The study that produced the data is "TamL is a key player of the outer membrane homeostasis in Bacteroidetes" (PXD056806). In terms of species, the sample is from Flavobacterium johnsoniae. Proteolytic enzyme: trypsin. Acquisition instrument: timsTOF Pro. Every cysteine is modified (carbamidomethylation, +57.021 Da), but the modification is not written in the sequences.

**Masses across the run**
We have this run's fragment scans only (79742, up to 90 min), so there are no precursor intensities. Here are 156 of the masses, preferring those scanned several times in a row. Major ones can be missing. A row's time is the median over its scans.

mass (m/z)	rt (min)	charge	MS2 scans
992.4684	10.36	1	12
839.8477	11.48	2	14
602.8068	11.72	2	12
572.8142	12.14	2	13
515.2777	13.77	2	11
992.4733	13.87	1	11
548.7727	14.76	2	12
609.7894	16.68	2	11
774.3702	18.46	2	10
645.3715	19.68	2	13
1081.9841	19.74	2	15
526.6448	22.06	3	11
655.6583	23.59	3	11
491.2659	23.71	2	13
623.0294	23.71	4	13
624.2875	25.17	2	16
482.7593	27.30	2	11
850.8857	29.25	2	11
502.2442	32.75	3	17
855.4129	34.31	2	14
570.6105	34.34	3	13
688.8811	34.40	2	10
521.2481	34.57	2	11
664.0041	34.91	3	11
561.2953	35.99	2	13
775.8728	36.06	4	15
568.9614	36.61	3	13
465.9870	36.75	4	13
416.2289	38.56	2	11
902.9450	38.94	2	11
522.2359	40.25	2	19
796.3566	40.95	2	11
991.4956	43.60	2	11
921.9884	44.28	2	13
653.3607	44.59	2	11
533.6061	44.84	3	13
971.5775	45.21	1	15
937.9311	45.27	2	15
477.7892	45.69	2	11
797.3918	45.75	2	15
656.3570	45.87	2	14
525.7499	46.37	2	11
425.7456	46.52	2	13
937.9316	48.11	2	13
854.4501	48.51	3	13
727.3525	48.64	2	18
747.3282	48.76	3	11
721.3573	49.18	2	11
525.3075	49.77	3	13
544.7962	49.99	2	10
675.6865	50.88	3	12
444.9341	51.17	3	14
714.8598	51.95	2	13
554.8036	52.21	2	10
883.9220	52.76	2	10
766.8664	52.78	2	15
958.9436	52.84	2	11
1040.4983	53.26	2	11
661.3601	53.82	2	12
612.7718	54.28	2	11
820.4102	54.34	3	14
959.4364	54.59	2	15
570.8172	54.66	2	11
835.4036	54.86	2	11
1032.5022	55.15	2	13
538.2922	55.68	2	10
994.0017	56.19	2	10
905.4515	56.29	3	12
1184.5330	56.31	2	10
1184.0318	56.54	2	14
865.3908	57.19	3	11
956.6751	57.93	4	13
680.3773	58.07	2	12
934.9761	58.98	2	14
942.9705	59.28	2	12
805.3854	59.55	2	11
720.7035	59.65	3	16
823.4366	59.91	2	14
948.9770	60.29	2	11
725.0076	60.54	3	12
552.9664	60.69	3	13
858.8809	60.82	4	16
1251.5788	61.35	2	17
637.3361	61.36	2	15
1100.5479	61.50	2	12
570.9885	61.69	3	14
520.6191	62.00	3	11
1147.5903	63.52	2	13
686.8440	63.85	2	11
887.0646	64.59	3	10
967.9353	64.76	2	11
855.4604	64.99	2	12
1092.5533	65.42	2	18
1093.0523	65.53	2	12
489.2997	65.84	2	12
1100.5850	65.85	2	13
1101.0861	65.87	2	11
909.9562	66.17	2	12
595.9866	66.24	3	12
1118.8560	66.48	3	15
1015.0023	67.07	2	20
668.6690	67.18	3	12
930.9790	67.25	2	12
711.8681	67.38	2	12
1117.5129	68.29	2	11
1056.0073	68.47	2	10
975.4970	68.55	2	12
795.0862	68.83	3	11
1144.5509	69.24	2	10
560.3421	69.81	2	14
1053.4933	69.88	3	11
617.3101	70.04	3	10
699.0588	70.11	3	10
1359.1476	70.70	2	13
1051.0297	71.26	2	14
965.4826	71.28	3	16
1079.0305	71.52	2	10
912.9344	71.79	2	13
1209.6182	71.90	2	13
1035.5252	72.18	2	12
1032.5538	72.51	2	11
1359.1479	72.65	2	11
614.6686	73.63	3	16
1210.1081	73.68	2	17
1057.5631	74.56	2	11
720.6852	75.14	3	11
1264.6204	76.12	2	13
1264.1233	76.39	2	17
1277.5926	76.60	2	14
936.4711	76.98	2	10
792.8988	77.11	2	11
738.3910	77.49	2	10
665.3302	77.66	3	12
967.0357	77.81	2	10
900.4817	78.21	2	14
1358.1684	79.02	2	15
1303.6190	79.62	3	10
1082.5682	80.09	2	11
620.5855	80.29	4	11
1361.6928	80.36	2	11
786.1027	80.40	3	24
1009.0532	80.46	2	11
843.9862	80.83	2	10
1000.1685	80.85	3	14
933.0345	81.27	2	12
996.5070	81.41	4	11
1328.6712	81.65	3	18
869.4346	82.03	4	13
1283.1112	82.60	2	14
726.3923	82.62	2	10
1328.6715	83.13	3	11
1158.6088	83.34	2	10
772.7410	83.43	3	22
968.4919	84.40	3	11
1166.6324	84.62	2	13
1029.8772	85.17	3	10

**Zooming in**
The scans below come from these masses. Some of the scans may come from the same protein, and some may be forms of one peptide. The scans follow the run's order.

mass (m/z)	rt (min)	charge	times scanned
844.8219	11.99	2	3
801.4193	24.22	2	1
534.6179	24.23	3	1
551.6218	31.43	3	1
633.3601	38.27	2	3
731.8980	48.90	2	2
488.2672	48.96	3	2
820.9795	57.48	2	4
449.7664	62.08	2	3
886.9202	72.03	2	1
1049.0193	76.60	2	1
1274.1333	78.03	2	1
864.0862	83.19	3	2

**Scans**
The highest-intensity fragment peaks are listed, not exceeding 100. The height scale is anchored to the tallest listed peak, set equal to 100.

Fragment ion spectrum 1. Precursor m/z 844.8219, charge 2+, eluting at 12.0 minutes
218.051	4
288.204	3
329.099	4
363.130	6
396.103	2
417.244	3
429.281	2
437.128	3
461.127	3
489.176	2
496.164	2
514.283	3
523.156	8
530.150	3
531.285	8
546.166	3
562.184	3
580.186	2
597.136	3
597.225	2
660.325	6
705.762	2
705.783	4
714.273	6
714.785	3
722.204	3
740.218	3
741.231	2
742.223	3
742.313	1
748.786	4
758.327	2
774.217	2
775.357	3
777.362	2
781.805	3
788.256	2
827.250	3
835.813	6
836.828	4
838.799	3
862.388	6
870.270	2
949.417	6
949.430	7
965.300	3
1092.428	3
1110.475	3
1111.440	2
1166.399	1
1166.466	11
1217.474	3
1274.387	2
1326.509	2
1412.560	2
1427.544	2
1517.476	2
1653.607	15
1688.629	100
Interpretation: CTTCGCSSDENEIR
Confidence: near certain
Source protein: Hydrogenase accessory protein HypB (Fjoh_3904, A5FD02)
Fragment matches: 288.204 (y2), 363.130 (b3), 417.244 (y3), 523.156 (b4), 531.285 (y4), 562.184 (b5-18), 580.186 (b5), 660.325 (y5), 705.762 (y12-17^2), 714.273 (y12^2), 722.204 (b6-18), 740.218 (b6), 758.327 (y6-17), 775.357 (y6), 827.250 (b7), 835.813 (parent-18^2), 862.388 (y7), 949.417 (y8), 1092.428 (y9-17), 1166.466 (y10), 1326.509 (y11), 1427.544 (y12), 1688.629 (parent)

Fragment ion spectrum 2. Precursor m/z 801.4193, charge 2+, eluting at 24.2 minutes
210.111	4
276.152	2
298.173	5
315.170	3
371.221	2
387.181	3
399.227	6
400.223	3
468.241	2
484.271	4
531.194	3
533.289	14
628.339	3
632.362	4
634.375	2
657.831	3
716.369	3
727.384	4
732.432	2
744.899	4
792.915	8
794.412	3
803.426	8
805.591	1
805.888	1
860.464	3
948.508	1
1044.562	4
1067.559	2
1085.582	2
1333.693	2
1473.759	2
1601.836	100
Interpretation: IGVETQNEVVKEEK
Confidence: near certain
Source protein: Predicted Zn-dependent peptidase (SAMN05444388_101390, A0A1M6R2U3)
Fragment matches: 276.152 (y2), 387.181 (y3-18), 399.227 (b4), 533.289 (y4), 628.339 (b6), 632.362 (y5), 657.831 (y11-18^2), 716.369 (y12^2), 792.915 (parent-17^2), 860.464 (y7), 1601.836 (parent)

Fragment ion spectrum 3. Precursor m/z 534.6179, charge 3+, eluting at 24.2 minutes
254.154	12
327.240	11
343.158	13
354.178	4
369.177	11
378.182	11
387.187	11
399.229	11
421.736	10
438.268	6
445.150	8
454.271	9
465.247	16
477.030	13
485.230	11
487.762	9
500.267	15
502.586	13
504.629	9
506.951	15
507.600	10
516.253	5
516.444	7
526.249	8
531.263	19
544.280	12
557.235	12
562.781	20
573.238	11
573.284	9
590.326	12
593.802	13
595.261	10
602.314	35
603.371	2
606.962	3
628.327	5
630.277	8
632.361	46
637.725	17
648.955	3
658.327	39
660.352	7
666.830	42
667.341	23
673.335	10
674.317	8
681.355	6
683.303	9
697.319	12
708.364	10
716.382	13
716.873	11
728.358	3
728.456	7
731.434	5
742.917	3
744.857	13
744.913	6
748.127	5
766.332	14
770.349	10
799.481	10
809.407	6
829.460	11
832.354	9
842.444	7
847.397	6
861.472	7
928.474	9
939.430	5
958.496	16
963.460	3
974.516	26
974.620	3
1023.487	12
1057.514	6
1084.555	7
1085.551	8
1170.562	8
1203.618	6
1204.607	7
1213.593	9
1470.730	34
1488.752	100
The same neutral mass as scan 2, at another charge and at about the same time. The peaks in common include that scan's b4, b6, y5 and y12^2.
Interpretation: IGVETQNEVVKEEK
Confidence: near certain
Source protein: Predicted Zn-dependent peptidase (SAMN05444388_101390, A0A1M6R2U3)
Fragment matches: 327.240 (int VVK), 343.158 (int NEV), 387.187 (y3-18), 399.229 (b4), 421.736 (y7-18^2), 487.762 (y8^2), 500.267 (b5), 590.326 (b11-18^2), 593.802 (y10-17^2), 602.314 (y10^2), 628.327 (b6), 632.361 (y5), 658.327 (y11-17^2), 666.830 (y11^2), 716.382 (y12^2), 728.358 (b13^2), 731.434 (y6), 974.516 (y8), 1084.555 (y9-18), 1085.551 (y9-17), 1203.618 (y10), 1470.730 (y13-18), 1488.752 (y13)

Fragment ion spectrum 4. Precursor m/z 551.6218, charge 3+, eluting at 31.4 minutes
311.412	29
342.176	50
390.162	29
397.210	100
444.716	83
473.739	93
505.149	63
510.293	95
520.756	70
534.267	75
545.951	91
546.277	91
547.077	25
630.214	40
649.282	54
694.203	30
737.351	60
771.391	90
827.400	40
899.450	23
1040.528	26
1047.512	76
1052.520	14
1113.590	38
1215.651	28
Interpretation: GSGVHHINNNLLSYK
Confidence: toss-up
Source protein: Transcriptional regulator, AraC family (SAMN05444388_103168, A0A1M5KQ39), if the peptide is right
Fragment matches: 342.176 (int INN), 397.210 (y3), 510.293 (y4), 545.951 (parent-17^3), 1215.651 (y10)

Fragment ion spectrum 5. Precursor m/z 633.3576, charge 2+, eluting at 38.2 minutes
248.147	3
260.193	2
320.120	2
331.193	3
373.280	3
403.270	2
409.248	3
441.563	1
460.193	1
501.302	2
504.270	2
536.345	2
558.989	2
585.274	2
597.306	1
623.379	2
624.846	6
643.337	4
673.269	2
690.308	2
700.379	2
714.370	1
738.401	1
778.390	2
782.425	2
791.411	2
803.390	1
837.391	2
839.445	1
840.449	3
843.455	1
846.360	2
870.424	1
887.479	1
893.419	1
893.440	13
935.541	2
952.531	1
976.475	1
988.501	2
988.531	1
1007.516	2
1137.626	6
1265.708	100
Interpretation: KGQLTDSYLIK
Confidence: near certain
Source protein: DUF4861 domain-containing protein (SAMN05444388_11299, A0A1M5TZ31)
Fragment matches: 260.193 (y2), 373.280 (y3), 409.248 (b4-18), 536.345 (y4), 623.379 (y5), 624.846 (parent-17^2), 643.337 (b6), 738.401 (y6), 839.445 (y7), 893.440 (b8), 952.531 (y8), 988.501 (b9-18), 1137.626 (y10), 1265.708 (parent)

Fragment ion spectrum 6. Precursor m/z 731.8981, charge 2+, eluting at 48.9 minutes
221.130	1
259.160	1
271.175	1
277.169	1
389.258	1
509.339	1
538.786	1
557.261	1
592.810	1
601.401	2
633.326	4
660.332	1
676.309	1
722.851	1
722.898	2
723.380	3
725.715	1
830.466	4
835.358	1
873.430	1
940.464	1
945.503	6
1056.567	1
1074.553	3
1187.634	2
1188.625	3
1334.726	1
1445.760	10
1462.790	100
Interpretation: KFIEDNDTVIIR
Confidence: very likely
Source protein: fumarylacetoacetase (SAMN05444388_104173, A0A1M6V0W7)
Fragment matches: 271.175 (y2-17), 389.258 (b3), 601.401 (y5), 633.326 (b5), 722.898 (parent-18^2), 723.380 (parent-17^2), 830.466 (y7), 945.503 (y8), 1074.553 (y9), 1187.634 (y10), 1462.790 (parent)

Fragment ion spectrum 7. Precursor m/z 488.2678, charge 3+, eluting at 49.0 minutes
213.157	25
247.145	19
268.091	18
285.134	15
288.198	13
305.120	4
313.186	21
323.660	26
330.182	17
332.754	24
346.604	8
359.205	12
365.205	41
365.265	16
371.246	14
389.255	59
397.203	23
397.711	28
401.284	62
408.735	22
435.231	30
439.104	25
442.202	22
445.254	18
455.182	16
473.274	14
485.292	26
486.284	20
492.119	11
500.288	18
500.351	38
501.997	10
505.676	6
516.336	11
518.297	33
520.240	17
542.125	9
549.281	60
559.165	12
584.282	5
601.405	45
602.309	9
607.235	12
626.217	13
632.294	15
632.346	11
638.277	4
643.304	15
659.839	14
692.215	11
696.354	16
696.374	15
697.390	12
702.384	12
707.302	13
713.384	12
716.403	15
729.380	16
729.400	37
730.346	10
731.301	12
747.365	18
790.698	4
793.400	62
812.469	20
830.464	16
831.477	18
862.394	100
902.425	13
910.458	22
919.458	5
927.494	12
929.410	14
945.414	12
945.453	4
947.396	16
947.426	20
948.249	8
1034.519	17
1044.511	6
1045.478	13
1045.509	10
Same neutral mass as scan 6, at another charge and at about the same time. Recurring here: that scan's b3, y5 and y7.
Interpretation: KFIEDNDTVIIR
Confidence: near certain
Source protein: fumarylacetoacetase (SAMN05444388_104173, A0A1M6V0W7)
Fragment matches: 288.198 (y2), 371.246 (b3-18), 389.255 (b3), 401.284 (y3), 500.288 (b4-18), 500.351 (y4), 518.297 (b4), 601.405 (y5), 730.346 (b6-17), 747.365 (b6), 812.469 (y7-18), 830.464 (y7), 862.394 (b7), 927.494 (y8-18), 945.414 (b8-18), 1044.511 (b9-18), 1045.478 (b9-17)

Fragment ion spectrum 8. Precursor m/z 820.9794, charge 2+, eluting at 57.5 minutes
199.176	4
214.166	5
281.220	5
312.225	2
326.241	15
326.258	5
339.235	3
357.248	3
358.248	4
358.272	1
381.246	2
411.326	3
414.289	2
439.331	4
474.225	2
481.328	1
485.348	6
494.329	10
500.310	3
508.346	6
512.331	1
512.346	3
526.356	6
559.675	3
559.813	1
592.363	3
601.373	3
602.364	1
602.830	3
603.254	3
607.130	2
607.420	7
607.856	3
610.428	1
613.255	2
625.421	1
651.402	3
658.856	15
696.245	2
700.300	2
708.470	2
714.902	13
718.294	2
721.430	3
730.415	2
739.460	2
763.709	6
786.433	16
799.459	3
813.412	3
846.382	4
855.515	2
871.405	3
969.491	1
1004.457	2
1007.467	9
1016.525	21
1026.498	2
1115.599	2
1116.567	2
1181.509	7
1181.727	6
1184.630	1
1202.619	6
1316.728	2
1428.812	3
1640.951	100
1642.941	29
Interpretation: IVIISVTEGEDKPLK
Confidence: near certain
Source protein: Hydrogenase accessory protein HypB (Fjoh_3904, A5FD02)
Fragment matches: 326.241 (b3), 339.235 (y3-18), 357.248 (y3), 439.331 (b4), 485.348 (y4), 508.346 (b5-18), 526.356 (b5), 607.420 (b6-18), 625.421 (b6), 708.470 (b7-18), 714.902 (y13^2), 786.433 (y7), 855.515 (b8), 1016.525 (y9), 1115.599 (y10), 1184.630 (y11-18), 1202.619 (y11), 1428.812 (y13), 1640.951 (parent)

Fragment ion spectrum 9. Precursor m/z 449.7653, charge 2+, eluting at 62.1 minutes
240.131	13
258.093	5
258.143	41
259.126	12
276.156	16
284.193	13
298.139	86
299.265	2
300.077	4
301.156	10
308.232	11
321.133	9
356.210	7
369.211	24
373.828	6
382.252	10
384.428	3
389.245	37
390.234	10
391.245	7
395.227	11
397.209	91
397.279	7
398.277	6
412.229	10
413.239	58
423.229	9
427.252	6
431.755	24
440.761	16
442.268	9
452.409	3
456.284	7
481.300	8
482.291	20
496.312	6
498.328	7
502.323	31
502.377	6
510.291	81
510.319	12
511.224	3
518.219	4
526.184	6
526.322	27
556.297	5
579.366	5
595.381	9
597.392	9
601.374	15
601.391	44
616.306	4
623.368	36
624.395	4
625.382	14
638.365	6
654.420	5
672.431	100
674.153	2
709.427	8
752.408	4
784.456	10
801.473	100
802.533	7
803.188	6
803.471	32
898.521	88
Interpretation: IPGEIIEK
Confidence: toss-up
Also possible: PIGEIIEK - long shot
Source protein: Methionyl-tRNA formyltransferase (SAMN05444388_11225, A0A1M5TTI9), if the peptide is right
Fragment matches (top candidate): 258.143 (y2-18), 259.126 (y2-17), 276.156 (y2), 369.211 (a4), 389.245 (y3), 397.209 (b4), 413.239 (int GEII), 440.761 (parent-18^2), 502.323 (y4), 510.291 (b5), 595.381 (a6), 623.368 (b6), 752.408 (b7), 898.521 (parent)

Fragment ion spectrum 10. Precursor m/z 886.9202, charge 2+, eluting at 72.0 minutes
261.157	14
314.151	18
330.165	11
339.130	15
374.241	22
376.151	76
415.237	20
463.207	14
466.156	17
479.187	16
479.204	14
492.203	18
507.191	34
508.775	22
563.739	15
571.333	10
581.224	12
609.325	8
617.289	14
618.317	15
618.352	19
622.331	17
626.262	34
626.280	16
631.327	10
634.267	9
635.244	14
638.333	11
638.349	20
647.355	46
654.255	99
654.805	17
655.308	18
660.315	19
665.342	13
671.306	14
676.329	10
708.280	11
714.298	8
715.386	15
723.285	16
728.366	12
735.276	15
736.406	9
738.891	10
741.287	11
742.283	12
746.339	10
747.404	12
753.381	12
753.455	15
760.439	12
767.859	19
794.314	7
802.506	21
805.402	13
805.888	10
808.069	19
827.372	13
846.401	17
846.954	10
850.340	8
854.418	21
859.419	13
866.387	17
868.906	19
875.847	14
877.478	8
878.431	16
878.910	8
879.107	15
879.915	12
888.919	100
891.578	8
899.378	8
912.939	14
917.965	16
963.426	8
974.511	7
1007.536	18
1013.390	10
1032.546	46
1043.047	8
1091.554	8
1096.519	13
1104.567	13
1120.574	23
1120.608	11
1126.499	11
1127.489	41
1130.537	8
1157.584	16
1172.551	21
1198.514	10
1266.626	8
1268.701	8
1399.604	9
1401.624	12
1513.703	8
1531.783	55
Interpretation: YPDMFSGSQICIINK
Confidence: near certain
Source protein: Hydrogenase accessory protein HypB (Fjoh_3904, A5FD02)
Fragment matches: 261.157 (y2), 374.241 (y3), 376.151 (b3), 507.191 (b4), 626.262 (a5), 647.355 (y5), 654.255 (b5), 723.285 (b6-18), 741.287 (b6), 760.439 (y6), 805.402 (y14^2), 1013.390 (b9), 1032.546 (y9), 1126.499 (b10), 1266.626 (y11), 1399.604 (b12)

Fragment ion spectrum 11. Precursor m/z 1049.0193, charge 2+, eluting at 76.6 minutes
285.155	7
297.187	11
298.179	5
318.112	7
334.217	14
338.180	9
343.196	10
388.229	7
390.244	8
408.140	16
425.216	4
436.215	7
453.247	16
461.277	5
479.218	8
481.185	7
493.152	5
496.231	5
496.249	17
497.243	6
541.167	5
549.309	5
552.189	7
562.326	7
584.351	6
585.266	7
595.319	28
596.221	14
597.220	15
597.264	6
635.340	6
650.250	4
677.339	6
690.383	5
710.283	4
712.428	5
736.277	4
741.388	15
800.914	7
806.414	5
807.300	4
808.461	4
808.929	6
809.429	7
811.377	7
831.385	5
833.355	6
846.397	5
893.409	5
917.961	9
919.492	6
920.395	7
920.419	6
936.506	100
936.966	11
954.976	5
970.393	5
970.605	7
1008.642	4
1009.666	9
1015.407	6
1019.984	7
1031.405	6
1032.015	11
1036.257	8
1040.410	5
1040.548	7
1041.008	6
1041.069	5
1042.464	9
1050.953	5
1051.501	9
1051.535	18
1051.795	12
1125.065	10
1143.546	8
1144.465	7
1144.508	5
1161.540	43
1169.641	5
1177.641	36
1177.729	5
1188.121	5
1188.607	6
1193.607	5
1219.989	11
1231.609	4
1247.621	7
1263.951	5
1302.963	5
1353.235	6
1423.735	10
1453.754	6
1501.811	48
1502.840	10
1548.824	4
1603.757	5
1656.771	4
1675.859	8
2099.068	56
Interpretation: STYEDPNIQIPMIVASYR
Confidence: near certain
Source protein: Predicted Zn-dependent peptidase (SAMN05444388_101390, A0A1M6R2U3)
Fragment matches: 338.180 (y2), 408.140 (int YED), 425.216 (y3), 453.247 (int PNIQ), 479.218 (y4-17), 481.185 (b4), 496.249 (y4), 595.319 (y5), 596.221 (b5), 690.383 (y6-18), 807.300 (b7), 808.929 (y14^2), 809.429 (y14^2 isotope), 920.395 (b8), 936.506 (y8), 954.976 (y16^2), 1143.546 (b10-18), 1144.508 (b10-17), 1161.540 (b10), 1177.641 (y10), 1501.811 (y13)

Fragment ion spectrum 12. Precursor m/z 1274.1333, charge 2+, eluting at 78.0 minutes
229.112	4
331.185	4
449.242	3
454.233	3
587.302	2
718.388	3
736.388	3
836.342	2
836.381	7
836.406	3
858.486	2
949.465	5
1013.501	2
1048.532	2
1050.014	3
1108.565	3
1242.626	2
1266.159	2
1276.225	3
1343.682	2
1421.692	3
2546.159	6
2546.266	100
Interpretation: TSIFSSINYINTTGVIPNSDFEK
Confidence: very likely
Source protein: SusC-like TonB-dependent receptor (Fjoh_2077, A5FI67)
Fragment matches: 449.242 (b4), 736.388 (b7), 836.381 (y7), 949.465 (y8), 1013.501 (b9), 1048.532 (y9), 1050.014 (y19^2), 1108.565 (b10-18), 1421.692 (y13)

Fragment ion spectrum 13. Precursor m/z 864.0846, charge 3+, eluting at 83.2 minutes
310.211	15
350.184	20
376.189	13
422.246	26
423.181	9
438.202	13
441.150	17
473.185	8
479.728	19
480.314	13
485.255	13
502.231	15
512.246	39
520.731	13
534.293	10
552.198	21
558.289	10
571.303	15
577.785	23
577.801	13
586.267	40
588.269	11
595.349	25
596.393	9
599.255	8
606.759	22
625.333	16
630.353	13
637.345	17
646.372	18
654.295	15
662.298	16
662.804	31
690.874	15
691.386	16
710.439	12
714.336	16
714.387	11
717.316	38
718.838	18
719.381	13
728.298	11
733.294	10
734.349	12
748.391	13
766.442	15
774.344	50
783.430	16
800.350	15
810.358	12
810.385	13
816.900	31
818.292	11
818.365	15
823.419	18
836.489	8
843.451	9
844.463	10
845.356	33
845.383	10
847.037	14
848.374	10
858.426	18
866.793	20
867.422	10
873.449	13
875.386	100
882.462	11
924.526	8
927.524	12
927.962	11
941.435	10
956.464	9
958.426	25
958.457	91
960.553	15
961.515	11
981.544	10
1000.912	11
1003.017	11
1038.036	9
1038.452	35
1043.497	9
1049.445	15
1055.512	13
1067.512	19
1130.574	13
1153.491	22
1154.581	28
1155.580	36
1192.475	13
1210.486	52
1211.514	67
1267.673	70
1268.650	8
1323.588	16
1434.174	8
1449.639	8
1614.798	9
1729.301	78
Interpretation: IEDVEMQLPVLIGDYTDFYSSR
Confidence: near certain
Source protein: fumarylacetoacetase (SAMN05444388_104173, A0A1M6V0W7)
Fragment matches: 310.211 (int LPV), 438.202 (y7^2), 502.231 (int EMQL), 512.246 (y4), 586.267 (b5), 595.349 (int PVLIGD), 662.298 (y11^2), 717.316 (b6), 718.838 (y12^2), 774.344 (y6), 816.900 (y14^2), 845.383 (b7), 873.449 (y15^2), 875.386 (y7), 941.435 (b8-17), 958.457 (b8), 1038.452 (y8), 1055.512 (b9), 1067.512 (y18^2), 1153.491 (y9), 1154.581 (b10), 1155.580 (b10 isotope), 1192.475 (y10-18), 1210.486 (y10), 1267.673 (b11), 1323.588 (y11), 1614.798 (y14-18)

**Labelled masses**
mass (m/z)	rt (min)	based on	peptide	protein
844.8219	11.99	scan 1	CTTCGCSSDENEIR	Hydrogenase accessory protein HypB (A5FD02)
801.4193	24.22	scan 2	IGVETQNEVVKEEK	Predicted Zn-dependent peptidase (A0A1M6R2U3)
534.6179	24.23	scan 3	IGVETQNEVVKEEK	Predicted Zn-dependent peptidase (A0A1M6R2U3)
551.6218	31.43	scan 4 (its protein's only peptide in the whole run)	GSGVHHINNNLLSYK (uncertain)	Transcriptional regulator, AraC family (A0A1M5KQ39), if the peptide is right (rests on one peptide)
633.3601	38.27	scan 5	KGQLTDSYLIK	DUF4861 domain-containing protein (A0A1M5TZ31)
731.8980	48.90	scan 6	KFIEDNDTVIIR	fumarylacetoacetase (A0A1M6V0W7)
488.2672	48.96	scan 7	KFIEDNDTVIIR	fumarylacetoacetase (A0A1M6V0W7)
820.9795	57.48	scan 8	IVIISVTEGEDKPLK	Hydrogenase accessory protein HypB (A5FD02)
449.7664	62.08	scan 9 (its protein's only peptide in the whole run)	IPGEIIEK (uncertain)	Methionyl-tRNA formyltransferase (A0A1M5TTI9), if the peptide is right (rests on one peptide)
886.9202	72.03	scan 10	YPDMFSGSQICIINK	Hydrogenase accessory protein HypB (A5FD02)
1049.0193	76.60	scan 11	STYEDPNIQIPMIVASYR	Predicted Zn-dependent peptidase (A0A1M6R2U3)
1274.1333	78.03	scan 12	TSIFSSINYINTTGVIPNSDFEK	SusC-like TonB-dependent receptor (A5FI67)
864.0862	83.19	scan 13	IEDVEMQLPVLIGDYTDFYSSR	fumarylacetoacetase (A0A1M6V0W7)

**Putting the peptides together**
- Scans 1, 8 and 10: 3 peptides of Hydrogenase accessory protein HypB (Fjoh_3904, A5FD02). These scans cover residues 2-15 and 204-233 of its 284 residues.
- Scans 2, 3 and 11: 2 peptides of Predicted Zn-dependent peptidase (SAMN05444388_101390, A0A1M6R2U3). These scans cover residues 132-145 and 249-266 of its 435 residues.
- Scans 6, 7 and 13: 2 peptides of fumarylacetoacetase (SAMN05444388_104173, A0A1M6V0W7). These scans cover residues 119-140 and 390-401 of its 427 residues.